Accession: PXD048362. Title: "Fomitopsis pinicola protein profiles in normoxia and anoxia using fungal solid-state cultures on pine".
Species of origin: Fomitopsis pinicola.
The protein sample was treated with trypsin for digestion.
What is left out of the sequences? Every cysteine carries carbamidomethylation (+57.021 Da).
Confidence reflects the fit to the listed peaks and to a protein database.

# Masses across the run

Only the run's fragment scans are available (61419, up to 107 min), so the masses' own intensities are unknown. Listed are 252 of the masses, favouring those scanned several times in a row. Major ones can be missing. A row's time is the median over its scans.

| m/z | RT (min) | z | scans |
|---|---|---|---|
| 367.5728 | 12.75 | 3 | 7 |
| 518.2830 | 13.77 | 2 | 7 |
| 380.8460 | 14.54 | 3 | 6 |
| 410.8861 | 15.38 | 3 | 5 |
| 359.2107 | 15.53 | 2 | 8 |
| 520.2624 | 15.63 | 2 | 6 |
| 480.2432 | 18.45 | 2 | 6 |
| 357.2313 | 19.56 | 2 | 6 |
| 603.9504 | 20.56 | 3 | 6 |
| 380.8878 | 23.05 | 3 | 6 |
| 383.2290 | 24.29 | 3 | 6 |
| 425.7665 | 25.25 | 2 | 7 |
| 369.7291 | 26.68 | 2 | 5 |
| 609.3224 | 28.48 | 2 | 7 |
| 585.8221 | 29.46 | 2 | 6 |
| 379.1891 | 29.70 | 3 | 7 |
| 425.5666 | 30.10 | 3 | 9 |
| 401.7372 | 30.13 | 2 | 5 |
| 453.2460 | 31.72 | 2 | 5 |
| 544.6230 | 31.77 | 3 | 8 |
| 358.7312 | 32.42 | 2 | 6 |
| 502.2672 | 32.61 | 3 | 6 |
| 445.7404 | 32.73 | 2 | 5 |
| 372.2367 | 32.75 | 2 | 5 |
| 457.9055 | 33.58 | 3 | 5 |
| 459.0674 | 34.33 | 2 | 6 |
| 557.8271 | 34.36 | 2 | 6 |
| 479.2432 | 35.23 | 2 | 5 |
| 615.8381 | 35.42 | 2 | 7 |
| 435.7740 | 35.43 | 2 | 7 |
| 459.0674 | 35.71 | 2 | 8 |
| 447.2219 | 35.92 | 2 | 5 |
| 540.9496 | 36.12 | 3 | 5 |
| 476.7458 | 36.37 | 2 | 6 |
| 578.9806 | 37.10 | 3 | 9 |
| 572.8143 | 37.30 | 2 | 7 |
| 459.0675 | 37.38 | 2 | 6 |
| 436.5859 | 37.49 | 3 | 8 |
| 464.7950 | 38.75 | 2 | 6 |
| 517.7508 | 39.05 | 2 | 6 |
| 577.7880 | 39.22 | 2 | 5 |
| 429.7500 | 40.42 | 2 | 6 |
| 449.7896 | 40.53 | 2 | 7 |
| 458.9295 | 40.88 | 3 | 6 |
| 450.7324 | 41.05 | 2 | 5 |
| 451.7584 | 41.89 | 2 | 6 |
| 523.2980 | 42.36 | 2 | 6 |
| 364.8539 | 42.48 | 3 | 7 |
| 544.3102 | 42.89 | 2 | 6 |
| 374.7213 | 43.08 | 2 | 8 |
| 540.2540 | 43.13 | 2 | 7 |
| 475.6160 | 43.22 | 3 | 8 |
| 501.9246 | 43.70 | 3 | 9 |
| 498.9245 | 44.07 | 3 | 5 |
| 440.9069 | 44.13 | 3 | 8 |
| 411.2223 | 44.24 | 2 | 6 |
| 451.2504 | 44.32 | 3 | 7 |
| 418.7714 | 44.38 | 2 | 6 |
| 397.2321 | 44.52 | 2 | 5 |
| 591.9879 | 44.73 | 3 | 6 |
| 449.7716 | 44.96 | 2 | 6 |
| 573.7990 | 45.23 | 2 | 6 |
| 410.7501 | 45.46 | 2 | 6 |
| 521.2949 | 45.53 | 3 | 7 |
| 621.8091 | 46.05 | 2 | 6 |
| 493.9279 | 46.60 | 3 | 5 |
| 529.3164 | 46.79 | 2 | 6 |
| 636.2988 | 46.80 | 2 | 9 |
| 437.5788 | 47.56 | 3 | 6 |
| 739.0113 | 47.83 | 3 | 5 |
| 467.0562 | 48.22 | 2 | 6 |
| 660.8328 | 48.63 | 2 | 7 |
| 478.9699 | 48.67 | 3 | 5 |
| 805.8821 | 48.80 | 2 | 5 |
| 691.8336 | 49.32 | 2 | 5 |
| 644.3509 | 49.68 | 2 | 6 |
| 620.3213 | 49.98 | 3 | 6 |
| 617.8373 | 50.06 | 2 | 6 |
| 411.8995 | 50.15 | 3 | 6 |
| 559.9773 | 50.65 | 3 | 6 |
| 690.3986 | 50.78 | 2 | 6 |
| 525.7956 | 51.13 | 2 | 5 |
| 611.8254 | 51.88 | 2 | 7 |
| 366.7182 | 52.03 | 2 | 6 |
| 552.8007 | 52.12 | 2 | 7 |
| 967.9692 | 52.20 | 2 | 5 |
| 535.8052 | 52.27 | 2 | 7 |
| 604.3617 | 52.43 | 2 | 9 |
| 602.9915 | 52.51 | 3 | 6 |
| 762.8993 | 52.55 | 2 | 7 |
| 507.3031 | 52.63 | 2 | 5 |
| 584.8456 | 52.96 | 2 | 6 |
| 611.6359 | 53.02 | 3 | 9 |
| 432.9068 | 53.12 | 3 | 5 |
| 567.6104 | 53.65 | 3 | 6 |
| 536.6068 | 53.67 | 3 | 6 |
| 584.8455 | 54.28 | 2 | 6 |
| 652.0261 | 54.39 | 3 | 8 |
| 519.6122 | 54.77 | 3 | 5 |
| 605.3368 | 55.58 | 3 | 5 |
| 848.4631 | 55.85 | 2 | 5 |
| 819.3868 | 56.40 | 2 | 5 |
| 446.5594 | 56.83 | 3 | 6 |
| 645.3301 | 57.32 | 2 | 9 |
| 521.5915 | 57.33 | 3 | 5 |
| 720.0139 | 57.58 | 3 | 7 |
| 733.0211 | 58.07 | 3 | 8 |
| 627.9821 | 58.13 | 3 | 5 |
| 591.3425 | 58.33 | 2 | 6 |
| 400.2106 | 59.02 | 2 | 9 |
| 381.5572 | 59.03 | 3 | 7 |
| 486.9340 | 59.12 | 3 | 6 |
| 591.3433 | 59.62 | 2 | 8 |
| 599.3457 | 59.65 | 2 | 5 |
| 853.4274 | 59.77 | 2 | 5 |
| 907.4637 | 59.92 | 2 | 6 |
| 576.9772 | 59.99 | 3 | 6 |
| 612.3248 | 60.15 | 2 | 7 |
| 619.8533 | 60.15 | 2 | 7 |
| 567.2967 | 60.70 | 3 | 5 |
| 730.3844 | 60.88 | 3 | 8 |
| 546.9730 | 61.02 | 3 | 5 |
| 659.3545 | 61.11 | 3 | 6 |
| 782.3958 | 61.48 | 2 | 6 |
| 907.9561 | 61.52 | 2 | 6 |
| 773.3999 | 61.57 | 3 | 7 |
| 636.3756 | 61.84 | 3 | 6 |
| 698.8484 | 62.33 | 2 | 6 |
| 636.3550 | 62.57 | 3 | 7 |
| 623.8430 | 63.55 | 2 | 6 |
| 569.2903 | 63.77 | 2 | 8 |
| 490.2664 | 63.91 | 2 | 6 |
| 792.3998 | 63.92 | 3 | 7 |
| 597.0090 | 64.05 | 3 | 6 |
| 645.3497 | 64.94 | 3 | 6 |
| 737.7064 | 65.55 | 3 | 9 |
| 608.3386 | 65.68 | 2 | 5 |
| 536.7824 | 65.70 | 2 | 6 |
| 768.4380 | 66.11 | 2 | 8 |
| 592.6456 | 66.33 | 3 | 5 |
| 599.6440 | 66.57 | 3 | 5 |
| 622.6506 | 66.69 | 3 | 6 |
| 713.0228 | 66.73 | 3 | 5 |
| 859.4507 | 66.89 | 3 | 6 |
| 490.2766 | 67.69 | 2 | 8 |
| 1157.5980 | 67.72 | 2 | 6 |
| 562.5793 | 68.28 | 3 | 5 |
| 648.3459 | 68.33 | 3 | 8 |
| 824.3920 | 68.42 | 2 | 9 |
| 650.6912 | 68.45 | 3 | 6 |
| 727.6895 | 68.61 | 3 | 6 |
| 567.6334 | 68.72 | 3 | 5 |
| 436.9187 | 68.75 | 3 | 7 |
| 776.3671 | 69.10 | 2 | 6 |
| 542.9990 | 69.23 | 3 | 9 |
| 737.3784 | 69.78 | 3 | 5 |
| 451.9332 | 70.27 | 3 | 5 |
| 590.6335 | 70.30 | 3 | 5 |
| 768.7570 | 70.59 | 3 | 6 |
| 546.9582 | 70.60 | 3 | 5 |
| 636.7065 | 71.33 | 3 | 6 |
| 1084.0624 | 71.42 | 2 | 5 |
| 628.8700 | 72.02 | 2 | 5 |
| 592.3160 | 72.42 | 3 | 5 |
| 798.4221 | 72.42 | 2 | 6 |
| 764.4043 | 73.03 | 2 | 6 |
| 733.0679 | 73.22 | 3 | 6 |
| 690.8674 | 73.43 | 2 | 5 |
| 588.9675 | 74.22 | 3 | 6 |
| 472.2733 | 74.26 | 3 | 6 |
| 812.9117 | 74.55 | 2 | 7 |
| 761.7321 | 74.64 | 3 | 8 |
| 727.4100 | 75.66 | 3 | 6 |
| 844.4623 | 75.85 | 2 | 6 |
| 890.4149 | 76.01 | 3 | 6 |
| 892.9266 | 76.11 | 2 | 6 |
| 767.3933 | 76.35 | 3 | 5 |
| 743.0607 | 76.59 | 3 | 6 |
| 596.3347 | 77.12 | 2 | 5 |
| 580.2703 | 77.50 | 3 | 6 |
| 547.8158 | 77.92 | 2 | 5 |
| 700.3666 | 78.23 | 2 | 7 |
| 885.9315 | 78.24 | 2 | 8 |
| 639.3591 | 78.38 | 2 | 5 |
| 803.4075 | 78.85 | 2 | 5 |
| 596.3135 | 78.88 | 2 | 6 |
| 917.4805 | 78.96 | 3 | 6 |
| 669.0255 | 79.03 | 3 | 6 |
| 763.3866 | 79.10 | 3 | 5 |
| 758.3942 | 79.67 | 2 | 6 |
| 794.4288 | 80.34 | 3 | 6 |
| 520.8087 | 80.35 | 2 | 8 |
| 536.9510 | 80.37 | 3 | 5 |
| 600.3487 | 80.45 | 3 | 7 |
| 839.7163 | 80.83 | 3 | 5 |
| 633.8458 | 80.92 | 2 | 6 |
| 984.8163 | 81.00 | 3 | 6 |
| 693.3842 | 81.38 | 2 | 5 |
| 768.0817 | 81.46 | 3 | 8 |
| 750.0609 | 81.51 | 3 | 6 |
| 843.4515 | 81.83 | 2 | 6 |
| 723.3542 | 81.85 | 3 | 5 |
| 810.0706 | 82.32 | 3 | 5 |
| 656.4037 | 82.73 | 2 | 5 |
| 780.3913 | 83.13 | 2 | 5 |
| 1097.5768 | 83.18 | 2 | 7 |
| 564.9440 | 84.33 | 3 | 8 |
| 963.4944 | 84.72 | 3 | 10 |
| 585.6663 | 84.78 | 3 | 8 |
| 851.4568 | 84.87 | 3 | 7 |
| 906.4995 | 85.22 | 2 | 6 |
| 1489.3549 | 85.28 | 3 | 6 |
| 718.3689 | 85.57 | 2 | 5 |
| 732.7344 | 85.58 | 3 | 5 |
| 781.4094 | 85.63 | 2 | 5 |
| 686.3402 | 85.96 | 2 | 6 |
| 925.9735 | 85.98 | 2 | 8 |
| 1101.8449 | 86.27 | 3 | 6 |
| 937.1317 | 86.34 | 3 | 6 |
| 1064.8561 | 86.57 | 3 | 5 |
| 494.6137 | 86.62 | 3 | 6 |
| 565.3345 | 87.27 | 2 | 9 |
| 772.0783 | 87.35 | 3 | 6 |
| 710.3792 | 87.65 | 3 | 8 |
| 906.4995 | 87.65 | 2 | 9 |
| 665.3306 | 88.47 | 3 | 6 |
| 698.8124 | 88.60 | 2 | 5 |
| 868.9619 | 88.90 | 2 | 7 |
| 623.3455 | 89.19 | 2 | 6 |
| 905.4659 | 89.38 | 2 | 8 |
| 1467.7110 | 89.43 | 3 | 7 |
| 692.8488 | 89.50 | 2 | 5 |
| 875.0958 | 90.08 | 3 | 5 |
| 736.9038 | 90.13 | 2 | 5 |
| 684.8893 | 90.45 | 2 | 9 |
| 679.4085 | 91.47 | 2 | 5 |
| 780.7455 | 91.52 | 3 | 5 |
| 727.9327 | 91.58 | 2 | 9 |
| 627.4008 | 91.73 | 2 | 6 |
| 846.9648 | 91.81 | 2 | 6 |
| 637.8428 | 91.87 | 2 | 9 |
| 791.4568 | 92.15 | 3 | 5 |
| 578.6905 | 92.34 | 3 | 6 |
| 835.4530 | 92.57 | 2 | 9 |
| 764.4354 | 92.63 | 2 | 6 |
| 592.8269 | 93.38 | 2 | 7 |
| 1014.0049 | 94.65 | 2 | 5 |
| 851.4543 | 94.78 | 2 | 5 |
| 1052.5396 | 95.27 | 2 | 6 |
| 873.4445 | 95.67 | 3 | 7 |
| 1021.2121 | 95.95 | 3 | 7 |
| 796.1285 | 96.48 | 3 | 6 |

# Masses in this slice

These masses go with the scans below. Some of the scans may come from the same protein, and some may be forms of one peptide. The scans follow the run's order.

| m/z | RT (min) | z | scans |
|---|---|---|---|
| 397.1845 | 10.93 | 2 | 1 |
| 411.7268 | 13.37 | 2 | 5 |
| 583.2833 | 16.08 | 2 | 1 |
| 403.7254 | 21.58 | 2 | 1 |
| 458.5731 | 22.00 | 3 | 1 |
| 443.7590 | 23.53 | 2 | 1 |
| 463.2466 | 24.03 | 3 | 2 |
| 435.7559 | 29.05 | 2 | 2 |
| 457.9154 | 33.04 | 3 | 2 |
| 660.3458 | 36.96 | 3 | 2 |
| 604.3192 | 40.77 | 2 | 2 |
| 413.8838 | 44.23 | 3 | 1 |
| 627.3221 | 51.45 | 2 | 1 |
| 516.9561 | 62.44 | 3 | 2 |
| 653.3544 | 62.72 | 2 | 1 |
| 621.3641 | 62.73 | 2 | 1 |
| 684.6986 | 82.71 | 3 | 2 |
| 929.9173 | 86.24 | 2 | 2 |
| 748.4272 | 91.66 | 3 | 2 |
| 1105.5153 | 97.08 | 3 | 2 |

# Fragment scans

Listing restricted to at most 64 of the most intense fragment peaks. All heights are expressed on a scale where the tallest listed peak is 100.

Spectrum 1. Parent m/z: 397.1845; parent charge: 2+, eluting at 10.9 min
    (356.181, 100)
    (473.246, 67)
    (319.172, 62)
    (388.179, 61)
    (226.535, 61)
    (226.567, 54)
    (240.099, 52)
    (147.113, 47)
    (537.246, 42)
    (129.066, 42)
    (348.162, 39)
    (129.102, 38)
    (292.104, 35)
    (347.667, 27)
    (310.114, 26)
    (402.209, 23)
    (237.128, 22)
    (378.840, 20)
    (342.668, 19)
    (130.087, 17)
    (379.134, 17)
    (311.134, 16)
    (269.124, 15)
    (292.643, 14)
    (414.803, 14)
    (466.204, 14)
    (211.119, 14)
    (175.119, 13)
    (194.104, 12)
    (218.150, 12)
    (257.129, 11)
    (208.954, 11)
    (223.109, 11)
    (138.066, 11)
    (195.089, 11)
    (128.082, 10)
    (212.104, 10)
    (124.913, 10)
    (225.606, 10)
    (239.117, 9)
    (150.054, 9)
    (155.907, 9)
Assigned peaks: y1 at 175.12, y3 at 319.17, y4 at 466.20, y5 at 537.25, y5²⁺ at 269.12, b2 at 257.13, y4-CH4SO at 402.21, y5-CH4SO at 473.25, y5-CH4SO²⁺ at 237.13, b2-H2O at 239.12, b2-NH3 at 240.10, b3-NH3 at 311.13, prec-H2O²⁺ at 388.18
Call: QQAM(+15.99)GSR
Probability: 95%

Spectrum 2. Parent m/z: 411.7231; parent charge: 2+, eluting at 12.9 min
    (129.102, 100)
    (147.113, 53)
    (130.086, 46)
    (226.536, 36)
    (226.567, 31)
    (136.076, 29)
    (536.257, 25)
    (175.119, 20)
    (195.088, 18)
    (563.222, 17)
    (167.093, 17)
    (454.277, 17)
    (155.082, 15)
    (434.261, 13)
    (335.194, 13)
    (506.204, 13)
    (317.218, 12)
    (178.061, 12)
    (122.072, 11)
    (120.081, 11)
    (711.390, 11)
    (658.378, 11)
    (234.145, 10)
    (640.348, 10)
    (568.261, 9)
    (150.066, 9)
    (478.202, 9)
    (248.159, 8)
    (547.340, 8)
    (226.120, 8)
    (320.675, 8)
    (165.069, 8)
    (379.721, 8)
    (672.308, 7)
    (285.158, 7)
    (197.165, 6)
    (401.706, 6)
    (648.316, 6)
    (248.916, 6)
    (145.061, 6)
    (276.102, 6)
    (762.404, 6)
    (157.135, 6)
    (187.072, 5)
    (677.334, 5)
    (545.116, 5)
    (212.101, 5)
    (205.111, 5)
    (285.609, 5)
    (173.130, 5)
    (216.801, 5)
Assigned peaks: y1 at 147.11, y2 at 234.15, y3 at 335.19, y4 at 434.26, y5 at 547.34, b2 at 276.10, y1-H2O at 129.10, y1-NH3 at 130.09, y6-NH3 at 658.38, b2-CH4SO at 212.10
Call: M(+15.99)QLVTSK
Probability: 99%

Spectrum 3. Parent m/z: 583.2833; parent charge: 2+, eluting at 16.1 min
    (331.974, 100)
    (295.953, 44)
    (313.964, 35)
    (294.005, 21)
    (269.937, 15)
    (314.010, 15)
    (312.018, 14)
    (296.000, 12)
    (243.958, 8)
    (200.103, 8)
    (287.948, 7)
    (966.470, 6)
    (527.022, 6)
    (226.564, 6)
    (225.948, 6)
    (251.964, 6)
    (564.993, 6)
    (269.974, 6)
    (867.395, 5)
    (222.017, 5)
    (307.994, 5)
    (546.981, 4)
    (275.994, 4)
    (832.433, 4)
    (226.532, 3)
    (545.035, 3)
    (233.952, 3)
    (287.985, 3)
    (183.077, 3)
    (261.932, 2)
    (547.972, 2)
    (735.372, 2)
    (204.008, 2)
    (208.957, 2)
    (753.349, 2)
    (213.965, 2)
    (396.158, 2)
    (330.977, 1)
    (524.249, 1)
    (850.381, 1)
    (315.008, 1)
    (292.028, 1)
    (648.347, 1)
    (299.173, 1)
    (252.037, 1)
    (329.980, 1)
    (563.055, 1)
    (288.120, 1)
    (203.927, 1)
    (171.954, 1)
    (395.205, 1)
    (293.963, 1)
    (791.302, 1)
Assigned peaks: y3 at 395.21, y4 at 524.25, y6 at 753.35, y7 at 867.40, y8 at 966.47, b2 at 200.10, b3 at 299.17, y7-NH3 at 850.38, b2-NH3 at 183.08
Call: AQVNTQEYGR
Probability: 90%

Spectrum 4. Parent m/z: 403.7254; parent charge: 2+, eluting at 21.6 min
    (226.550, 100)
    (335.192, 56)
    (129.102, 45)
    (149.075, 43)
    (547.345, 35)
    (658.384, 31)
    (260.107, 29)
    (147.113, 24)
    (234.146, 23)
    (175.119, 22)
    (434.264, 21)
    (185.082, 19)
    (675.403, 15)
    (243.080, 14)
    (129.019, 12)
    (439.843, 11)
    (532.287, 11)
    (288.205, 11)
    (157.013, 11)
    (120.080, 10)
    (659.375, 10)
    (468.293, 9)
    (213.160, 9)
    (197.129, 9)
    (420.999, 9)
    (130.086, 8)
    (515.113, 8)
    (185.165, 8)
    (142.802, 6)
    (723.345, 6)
Compared with scan 2, the neutral mass is about 16.00 Da lighter. Shared peaks include scan 2's y1, y2, y3, y4 and y5. Shifted by that mass: that scan's b2 to 260.11.
Assigned peaks: y1 at 147.11, y2 at 234.15, y3 at 335.19, y4 at 434.26, y5 at 547.35, y6 at 675.40, b2 at 260.11, y1-H2O at 129.10, y1-NH3 at 130.09, y6-NH3 at 658.38, b2-NH3 at 243.08, LV-CO internal at 185.17, LV internal at 213.16
Call: MQLVTSK
Probability: 99%

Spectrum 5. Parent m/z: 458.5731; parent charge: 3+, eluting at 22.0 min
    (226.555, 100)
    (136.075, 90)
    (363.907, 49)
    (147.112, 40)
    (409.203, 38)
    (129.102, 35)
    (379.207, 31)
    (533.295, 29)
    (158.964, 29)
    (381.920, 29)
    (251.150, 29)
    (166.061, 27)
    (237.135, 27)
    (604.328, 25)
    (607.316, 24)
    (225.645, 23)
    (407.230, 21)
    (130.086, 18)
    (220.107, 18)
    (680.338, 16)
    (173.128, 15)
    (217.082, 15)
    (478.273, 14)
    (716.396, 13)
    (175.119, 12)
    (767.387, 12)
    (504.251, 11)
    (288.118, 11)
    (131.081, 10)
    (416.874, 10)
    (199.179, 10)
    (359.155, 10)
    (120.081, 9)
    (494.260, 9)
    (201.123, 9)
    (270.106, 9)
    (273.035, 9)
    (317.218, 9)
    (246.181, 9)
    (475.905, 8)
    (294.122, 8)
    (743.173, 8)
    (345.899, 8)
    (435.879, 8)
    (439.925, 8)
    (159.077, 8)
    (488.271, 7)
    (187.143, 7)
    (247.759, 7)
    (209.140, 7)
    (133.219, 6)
Assigned peaks: y1 at 147.11, y2 at 246.18, y3 at 317.22, y5 at 533.30, y6 at 604.33, y7 at 767.39, b2 at 251.15, b3 at 379.21, b4 at 478.27, b5 at 607.32, y1-H2O at 129.10, y1-NH3 at 130.09, ASE-H2O internal at 270.11, ASE internal at 288.12, ASEA internal at 359.16, immonium Y at 136.08
Call: LHQVEYASEAVK
Probability: 99%

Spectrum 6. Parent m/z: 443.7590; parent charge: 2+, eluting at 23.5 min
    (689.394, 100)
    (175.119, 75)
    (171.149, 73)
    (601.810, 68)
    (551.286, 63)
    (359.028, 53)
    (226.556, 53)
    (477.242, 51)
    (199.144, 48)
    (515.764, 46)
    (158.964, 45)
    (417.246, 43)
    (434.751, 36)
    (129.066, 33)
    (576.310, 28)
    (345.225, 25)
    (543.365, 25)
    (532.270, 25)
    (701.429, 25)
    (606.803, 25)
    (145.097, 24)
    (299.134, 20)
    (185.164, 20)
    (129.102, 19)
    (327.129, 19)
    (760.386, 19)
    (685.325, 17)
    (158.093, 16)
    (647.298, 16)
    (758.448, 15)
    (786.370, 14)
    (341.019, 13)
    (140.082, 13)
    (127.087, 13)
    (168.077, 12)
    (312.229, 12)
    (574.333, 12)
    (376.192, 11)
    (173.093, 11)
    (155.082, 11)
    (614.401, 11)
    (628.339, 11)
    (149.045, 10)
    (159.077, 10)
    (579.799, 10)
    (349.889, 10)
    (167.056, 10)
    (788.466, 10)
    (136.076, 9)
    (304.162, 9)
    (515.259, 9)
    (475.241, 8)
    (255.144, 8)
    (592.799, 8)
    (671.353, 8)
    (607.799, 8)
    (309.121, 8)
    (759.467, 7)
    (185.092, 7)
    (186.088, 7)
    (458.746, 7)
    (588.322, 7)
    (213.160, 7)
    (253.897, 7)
Assigned peaks: y1 at 175.12, y3 at 345.23, y5 at 543.37, y6 at 614.40, y7 at 701.43, y8 at 758.45, b2 at 186.09, b2-H2O at 168.08, b4-NH3 at 327.13, a2 at 158.09, prec-H2O²⁺ at 434.75
Call: QGSAVVGLR
Probability: 99%
Likely interfering peptide: VVLVTGGSR/2 at m/z 444.27, with b2 at 199.14, b3 at 312.23, y4 at 376.19, y5 at 477.24, y6 at 576.31, y7 at 689.39, y8 at 788.47

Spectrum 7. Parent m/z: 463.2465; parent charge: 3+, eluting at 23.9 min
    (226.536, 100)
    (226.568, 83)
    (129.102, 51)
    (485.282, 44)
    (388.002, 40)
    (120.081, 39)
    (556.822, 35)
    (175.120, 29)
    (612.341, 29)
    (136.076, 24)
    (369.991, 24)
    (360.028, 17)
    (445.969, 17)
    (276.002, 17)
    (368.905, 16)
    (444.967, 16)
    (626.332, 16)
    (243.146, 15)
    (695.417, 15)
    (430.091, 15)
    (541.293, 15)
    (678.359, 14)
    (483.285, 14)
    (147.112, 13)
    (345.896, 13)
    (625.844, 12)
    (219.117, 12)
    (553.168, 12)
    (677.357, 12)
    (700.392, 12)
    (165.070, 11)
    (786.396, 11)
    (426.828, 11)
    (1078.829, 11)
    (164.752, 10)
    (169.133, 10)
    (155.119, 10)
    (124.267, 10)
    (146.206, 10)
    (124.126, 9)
Assigned peaks: y1 at 175.12, y4 at 485.28, y4²⁺ at 243.15, y6 at 695.42, y8²⁺ at 483.29, y9²⁺ at 556.82, y10-NH3²⁺ at 612.34, b9-H2O²⁺ at 541.29, immonium F at 120.08
Call: M(+15.99)QFNRPIPVNR
Probability: 98%

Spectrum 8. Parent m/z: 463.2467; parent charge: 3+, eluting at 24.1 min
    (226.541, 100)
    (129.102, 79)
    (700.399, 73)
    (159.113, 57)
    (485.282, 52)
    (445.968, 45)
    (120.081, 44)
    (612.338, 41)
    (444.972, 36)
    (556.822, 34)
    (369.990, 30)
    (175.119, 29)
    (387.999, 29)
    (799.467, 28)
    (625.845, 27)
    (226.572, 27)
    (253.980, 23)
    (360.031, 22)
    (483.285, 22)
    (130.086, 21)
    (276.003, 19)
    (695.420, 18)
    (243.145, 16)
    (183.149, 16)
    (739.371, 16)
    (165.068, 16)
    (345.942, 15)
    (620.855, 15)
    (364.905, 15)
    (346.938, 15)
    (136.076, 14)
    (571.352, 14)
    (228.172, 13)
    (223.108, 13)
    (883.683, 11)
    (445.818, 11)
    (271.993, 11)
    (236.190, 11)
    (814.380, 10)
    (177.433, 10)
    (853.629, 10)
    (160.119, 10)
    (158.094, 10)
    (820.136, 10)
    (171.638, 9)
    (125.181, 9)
The same precursor as scan 7 and at about the same time. The peaks in common include that scan's y1, y4, y4²⁺, y6, y8²⁺ and y9²⁺.
Assigned peaks: y1 at 175.12, y4 at 485.28, y4²⁺ at 243.15, y6 at 695.42, y8²⁺ at 483.29, y9²⁺ at 556.82, y10²⁺ at 620.86, y1-NH3 at 158.09, y10-NH3²⁺ at 612.34, immonium F at 120.08
Call: M(+15.99)QFNRPIPVNR
Probability: 99%

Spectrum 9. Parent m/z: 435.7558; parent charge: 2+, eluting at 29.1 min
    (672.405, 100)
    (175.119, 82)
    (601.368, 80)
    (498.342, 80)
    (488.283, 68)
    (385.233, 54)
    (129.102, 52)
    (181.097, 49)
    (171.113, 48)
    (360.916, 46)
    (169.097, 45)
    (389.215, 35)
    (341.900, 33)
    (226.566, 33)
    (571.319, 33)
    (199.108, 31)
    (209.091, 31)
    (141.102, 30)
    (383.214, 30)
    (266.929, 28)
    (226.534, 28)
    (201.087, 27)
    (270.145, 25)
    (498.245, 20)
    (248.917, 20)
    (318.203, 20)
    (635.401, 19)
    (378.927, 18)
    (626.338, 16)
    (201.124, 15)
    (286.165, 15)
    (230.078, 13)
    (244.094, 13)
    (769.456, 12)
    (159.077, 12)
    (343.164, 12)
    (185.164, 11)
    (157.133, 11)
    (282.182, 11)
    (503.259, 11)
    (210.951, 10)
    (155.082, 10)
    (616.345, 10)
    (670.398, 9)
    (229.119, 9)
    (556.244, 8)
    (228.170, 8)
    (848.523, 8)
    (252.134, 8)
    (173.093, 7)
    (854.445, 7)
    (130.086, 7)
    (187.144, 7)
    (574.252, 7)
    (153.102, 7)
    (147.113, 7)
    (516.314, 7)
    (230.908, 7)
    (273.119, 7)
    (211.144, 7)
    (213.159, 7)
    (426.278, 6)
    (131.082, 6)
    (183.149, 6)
Assigned peaks: y1 at 175.12, y3 at 389.22, y4 at 488.28, y5 at 601.37, y6 at 672.41, y7 at 769.46, y7²⁺ at 385.23, b2 at 199.11, b3 at 270.15, y2-NH3 at 273.12, b2-H2O at 181.10, b3-H2O at 252.13, a2 at 171.11, PAL internal at 282.18
Call: TPALVVDR
Probability: 99%

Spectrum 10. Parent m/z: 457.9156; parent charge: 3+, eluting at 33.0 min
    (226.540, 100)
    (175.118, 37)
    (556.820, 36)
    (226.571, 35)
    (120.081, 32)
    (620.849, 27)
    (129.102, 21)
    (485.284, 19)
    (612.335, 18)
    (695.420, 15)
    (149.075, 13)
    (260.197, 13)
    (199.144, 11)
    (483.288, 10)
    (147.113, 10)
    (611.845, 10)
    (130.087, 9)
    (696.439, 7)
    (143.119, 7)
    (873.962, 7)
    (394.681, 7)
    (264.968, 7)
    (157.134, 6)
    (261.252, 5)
Compared with scan 7, this peptide measures about 15.99 Da lighter. Shared peaks include scan 7's y1, y4, y6, y8²⁺ and y9²⁺.
Assigned peaks: y1 at 175.12, y4 at 485.28, y6 at 695.42, y8²⁺ at 483.29, y9²⁺ at 556.82, y10²⁺ at 620.85, y10-NH3²⁺ at 612.34, immonium F at 120.08
Call: MQFNRPIPVNR
Probability: 99%

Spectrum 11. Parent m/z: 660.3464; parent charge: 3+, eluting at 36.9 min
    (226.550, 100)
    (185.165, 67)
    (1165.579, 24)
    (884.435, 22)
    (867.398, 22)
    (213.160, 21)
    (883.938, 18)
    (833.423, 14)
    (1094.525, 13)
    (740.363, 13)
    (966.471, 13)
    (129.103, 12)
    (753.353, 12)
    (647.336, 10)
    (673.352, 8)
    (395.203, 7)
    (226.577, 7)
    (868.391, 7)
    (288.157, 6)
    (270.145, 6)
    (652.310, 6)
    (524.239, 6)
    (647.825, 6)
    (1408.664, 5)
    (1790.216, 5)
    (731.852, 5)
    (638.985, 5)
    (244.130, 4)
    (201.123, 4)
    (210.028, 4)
Relative to scan 3, the neutral mass is about 813.47 Da heavier. The peaks in common include that scan's y3, y4, y6, y7 and y8.
Assigned peaks: y3 at 395.20, y4 at 524.24, y5 at 652.31, y6 at 753.35, y7 at 867.40, y8 at 966.47, y9 at 1094.53, y10 at 1165.58, y11²⁺ at 647.34, y12 at 1408.66, y13²⁺ at 740.36, y16²⁺ at 883.94, b2 at 213.16, y13-NH3²⁺ at 731.85, a2 at 185.17, SI internal at 201.12, DK internal at 244.13, SSI-H2O internal at 270.15, SSI internal at 288.16, y16²⁺ isotope at 884.44
Call: LVSSIADKAQVNTQEYGR
Probability: 99%

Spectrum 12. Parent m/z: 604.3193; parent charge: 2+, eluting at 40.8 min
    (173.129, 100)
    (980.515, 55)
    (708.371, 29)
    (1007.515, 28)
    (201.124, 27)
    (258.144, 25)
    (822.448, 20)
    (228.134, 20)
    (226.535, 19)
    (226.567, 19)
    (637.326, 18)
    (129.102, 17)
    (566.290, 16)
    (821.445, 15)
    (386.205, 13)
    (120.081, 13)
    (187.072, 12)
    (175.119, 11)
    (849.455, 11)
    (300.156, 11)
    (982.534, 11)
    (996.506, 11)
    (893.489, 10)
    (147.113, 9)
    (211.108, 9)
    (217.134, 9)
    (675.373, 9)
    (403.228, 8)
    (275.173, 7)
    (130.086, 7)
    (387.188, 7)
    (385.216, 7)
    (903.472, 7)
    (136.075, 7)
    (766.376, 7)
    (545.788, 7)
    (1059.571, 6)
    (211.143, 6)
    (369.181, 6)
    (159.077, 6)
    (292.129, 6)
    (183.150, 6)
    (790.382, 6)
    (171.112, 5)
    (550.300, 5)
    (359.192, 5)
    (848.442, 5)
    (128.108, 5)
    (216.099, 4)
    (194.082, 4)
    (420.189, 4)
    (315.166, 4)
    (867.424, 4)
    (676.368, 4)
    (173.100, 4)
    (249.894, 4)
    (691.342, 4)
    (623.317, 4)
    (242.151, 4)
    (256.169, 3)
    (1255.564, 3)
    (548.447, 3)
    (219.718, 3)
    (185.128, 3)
Assigned peaks: y1 at 147.11, y2 at 275.17, y3 at 403.23, y4 at 566.29, y5 at 637.33, y6 at 708.37, y7 at 821.45, y9 at 1007.52, b2 at 201.12, b3 at 258.14, b4 at 387.19, y1-H2O at 129.10, y1-NH3 at 130.09, y3-H2O at 385.22, y3-NH3 at 386.21, y6-NH3 at 691.34, b4-H2O at 369.18, a2 at 173.13, a4 at 359.19, GE-CO internal at 159.08, LG internal at 171.11, LA internal at 185.13, GE internal at 187.07, YQ internal at 292.13, LGE internal at 300.16, YQQ internal at 420.19, immonium Y at 136.08
Call: SLGELAAYQQK
Probability: 99%
Likely interfering peptide: VQSAFSQITAR/2 at m/z 604.33, with y1 at 175.12, b2 at 228.13, b3 at 315.17, y6 at 675.37, y7 at 822.45, y9 at 980.52

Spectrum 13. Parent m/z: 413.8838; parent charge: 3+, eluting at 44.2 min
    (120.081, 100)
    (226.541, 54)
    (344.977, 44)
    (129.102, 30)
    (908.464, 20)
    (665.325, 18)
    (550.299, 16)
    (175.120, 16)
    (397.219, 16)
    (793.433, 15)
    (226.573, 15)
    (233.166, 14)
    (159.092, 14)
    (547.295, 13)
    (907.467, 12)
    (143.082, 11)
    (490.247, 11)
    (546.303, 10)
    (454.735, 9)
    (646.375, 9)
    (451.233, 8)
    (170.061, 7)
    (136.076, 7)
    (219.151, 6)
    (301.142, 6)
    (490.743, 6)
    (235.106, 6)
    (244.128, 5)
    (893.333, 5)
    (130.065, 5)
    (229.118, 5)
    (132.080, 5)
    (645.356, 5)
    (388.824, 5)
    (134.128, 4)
Assigned peaks: y1 at 175.12, y3 at 451.23, y4 at 550.30, y5 at 665.33, y6 at 793.43, y6²⁺ at 397.22, y7 at 908.46, y7²⁺ at 454.74, y8²⁺ at 490.25, a2 at 233.17, immonium F at 120.08
Call: FLADKDVFER
Probability: 99%

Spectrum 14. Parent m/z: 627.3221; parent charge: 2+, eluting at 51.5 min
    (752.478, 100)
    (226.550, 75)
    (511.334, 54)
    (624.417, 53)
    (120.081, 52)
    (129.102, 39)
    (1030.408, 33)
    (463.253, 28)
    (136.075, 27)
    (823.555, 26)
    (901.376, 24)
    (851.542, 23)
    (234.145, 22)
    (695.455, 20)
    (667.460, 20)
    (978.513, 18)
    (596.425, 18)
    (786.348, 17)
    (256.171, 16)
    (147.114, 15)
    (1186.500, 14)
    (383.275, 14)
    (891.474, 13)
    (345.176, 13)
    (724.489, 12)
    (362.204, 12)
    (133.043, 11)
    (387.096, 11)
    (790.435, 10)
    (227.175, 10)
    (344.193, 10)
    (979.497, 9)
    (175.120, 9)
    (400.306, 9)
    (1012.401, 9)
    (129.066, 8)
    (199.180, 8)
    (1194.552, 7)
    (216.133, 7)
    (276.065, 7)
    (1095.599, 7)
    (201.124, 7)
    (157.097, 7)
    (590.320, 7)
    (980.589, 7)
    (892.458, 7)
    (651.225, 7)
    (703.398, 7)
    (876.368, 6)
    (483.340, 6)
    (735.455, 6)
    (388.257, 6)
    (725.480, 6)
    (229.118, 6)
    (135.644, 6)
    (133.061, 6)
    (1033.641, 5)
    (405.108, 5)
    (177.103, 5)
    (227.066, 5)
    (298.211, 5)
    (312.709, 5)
Assigned peaks: y1 at 147.11, y3 at 388.26, y5 at 590.32, y6 at 703.40, y7 at 790.44, y8 at 891.47, y9 at 978.51, b2 at 129.07, y1-H2O at 129.10, immonium F at 120.08
Call: AGFSTSLSDQLK
Probability: 90%
Likely interfering peptide: RLLQLAGVEDCYTQSK/3 at m/z 627.66, with y2 at 234.15, y3 at 362.20, b3 at 383.28, y4 at 463.25, b4 at 511.33, b5 at 624.42, b6 at 695.46, b7 at 752.48, y6 at 786.35, y7 at 901.38, b9 at 980.59, y10 at 1186.50

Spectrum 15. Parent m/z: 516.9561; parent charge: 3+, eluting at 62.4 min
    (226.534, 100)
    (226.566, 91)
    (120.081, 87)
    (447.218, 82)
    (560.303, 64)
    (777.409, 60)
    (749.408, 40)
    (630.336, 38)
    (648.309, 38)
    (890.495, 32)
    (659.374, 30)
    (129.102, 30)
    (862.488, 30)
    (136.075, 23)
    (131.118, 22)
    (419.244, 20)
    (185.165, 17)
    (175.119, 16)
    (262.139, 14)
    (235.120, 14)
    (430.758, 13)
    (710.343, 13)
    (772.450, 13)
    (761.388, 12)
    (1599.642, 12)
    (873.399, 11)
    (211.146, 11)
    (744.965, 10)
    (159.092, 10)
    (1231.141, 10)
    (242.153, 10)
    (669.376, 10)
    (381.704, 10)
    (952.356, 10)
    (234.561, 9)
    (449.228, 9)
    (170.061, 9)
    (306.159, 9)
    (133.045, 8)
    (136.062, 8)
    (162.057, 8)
Assigned peaks: y2 at 262.14, y4 at 447.22, y5 at 560.30, y6 at 659.37, y7 at 772.45, b6 at 630.34, b7 at 777.41, b8 at 890.50, y1-H2O at 129.10, a7 at 749.41, a8 at 862.49, immonium F at 120.08, immonium Y at 136.08
Call: RPYGVGFLVIGQDK
Probability: 90%

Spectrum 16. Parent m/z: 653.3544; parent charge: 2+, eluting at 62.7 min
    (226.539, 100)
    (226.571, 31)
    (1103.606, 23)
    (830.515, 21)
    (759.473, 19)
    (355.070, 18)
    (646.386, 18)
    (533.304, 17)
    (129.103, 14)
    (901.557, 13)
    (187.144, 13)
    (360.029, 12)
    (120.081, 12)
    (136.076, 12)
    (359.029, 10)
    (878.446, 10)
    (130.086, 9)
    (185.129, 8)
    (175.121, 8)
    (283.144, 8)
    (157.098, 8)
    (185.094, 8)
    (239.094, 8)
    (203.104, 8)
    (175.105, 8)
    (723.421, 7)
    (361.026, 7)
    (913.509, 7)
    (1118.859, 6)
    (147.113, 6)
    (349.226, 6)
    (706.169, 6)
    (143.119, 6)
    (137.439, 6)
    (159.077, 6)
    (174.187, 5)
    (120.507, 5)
Assigned peaks: y1 at 175.12, y5 at 533.30, y6 at 646.39, y7 at 759.47, y8 at 830.52, y9 at 901.56, y11 at 1103.61, b2 at 203.10, b2-H2O at 185.09, a2 at 175.11
Call: TTSDAALLSSLAR
Probability: 99%

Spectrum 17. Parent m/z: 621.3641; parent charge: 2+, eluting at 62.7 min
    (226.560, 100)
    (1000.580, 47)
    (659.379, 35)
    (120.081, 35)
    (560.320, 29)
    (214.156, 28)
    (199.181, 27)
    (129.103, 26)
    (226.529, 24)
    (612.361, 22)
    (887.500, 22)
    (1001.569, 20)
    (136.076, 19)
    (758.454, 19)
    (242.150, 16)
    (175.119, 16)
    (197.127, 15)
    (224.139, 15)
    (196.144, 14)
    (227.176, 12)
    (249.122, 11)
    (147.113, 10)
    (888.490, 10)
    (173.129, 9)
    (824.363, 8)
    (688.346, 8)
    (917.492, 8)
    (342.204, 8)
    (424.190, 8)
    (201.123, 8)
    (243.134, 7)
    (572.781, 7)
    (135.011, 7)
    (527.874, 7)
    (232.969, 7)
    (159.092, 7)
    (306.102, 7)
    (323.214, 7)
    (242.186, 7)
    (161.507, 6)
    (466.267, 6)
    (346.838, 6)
Assigned peaks: y1 at 175.12, y6 at 560.32, y7 at 659.38, y8 at 758.45, y9 at 887.50, y10 at 1000.58, b2 at 242.15, b2-H2O at 224.14, b4-H2O at 466.27, a2 at 214.16, prec-H2O²⁺ at 612.36, LEV internal at 342.20
Call: QILEVVGTGLGR
Probability: 99%

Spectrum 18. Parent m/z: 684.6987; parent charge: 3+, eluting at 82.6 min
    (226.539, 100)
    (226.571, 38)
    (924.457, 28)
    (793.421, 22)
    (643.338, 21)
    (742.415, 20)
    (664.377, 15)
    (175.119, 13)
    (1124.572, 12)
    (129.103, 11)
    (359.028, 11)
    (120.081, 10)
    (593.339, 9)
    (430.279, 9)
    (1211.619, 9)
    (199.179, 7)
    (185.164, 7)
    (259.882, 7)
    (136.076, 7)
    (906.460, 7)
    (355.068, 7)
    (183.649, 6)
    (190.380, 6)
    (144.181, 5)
Assigned peaks: y1 at 175.12, y4 at 430.28, y5 at 593.34, y6 at 664.38, y7 at 793.42, y8 at 924.46, y10 at 1124.57, y11 at 1211.62, b6 at 643.34, b7 at 742.42, y8-H2O at 906.46, immonium Y at 136.08
Call: NKTDAIVVSTVMEAYGVVR
Probability: 99%

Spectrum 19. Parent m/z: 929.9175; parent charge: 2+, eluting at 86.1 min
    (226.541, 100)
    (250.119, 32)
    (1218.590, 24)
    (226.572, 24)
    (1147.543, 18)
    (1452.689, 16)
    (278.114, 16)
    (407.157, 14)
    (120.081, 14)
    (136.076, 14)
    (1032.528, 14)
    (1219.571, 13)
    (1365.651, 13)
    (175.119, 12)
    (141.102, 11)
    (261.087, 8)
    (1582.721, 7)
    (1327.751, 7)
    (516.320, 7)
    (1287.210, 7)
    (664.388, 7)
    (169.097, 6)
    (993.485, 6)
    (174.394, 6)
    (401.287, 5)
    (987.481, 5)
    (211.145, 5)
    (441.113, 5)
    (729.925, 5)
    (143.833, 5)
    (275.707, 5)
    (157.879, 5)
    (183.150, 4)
Assigned peaks: y1 at 175.12, y3 at 401.29, y4 at 516.32, y8 at 1032.53, y9 at 1147.54, y10 at 1218.59, y11 at 1365.65, y12 at 1452.69, b2 at 278.11, b3 at 407.16, b2-NH3 at 261.09, a2 at 250.12, immonium F at 120.08, immonium Y at 136.08
Call: NYESFADCNLEDLIR
Probability: 99%

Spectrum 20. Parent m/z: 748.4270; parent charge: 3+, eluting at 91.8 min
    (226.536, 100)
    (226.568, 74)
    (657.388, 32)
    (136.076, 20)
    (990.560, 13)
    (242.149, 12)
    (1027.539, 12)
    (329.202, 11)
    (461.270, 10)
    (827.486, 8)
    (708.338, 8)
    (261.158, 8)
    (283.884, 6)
Assigned peaks: y2 at 261.16, y4 at 461.27, y6 at 657.39, y6²⁺ at 329.20, y8 at 827.49, y9 at 990.56, b3 at 242.15, b11 at 1027.54, immonium Y at 136.08
Call: AGLVADGTVKDILYGLPVSLNK
Probability: 90%

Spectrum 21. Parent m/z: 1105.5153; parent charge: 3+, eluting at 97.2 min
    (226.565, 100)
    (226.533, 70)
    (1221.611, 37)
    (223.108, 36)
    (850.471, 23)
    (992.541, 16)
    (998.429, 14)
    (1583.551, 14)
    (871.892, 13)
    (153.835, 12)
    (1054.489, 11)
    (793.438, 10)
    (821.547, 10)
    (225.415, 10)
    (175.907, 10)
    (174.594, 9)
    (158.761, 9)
Assigned peaks: y7 at 793.44, y8 at 850.47, y10 at 992.54, y12 at 1221.61, a2 at 223.11
Call: SYGSTSASEASSHLSDELNAVNDAAGAALDYLK
Probability: 60%

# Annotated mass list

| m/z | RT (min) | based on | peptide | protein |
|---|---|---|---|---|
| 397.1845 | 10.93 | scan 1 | QQAM(+15.99)GSR | Proteasome subunit alpha type (S8F277) |
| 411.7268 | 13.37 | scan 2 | M(+15.99)QLVTSK | D-serine dehydratase (S8EGY6) |
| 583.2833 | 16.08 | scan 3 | AQVNTQEYGR | Proteasome subunit alpha type (S8F277) |
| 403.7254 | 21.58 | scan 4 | MQLVTSK | D-serine dehydratase (S8EGY6) |
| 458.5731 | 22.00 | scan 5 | LHQVEYASEAVK | Proteasome subunit alpha type (S8F277) |
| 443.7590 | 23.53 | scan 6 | QGSAVVGLR | Proteasome subunit alpha type (S8F277) |
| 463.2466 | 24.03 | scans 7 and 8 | M(+15.99)QFNRPIPVNR | Proteasome subunit alpha type (S8F277) |
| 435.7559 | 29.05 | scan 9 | TPALVVDR | D-serine dehydratase (S8EGY6) |
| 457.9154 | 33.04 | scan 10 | MQFNRPIPVNR | Proteasome subunit alpha type (S8F277) |
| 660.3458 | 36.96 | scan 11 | LVSSIADKAQVNTQEYGR | Proteasome subunit alpha type (S8F277) |
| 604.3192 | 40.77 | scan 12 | SLGELAAYQQK | Proteasome subunit alpha type (S8F277) |
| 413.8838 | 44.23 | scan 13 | FLADKDVFER | Cullin-domain-containing protein (A0A165T6G8) |
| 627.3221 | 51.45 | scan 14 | AGFSTSLSDQLK | Mitochondrial escape protein 2 (S8E6E8) |
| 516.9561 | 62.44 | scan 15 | RPYGVGFLVIGQDK | Proteasome subunit alpha type (S8F277) |
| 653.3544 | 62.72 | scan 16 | TTSDAALLSSLAR | Mitochondrial escape protein 2 (S8E6E8) |
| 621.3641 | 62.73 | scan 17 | QILEVVGTGLGR | Mitochondrial escape protein 2 (S8E6E8) |
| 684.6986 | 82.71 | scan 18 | NKTDAIVVSTVMEAYGVVR | D-serine dehydratase (S8EGY6) |
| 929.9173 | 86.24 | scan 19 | NYESFADCNLEDLIR | Proteasome subunit alpha type (S8F277) |
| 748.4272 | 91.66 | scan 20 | AGLVADGTVKDILYGLPVSLNK | D-serine dehydratase (S8EGY6) |
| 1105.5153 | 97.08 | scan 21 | SYGSTSASEASSHLSDELNAVNDAAGAALDYLK (uncertain) | D-serine dehydratase (S8EGY6), if the peptide is right |

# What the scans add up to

- Scans 1, 3, 5, 6, 7, 8, 10, 11, 12, 15 and 19: 9 peptides of Proteasome subunit alpha type (FOMPIDRAFT_161374, S8F277, Fomitopsis schrenkii). These scans cover residues 19-39, 52-62, 90-139 and 175-189 of its 286 residues.
- Scans 2, 4, 9, 18 and 20: 4 peptides of D-serine dehydratase (FOMPIDRAFT_1028122, S8EGY6, Fomitopsis schrenkii). These scans cover residues 37-44 and 80-127 of its 437 residues. Scan 21 may belong here too.
- Scans 14, 16 and 17: 3 peptides of Mitochondrial escape protein 2 (FOMPIDRAFT_152526, S8E6E8, Fomitopsis schrenkii). These scans cover residues 404-416 and 446-469 of its 884 residues.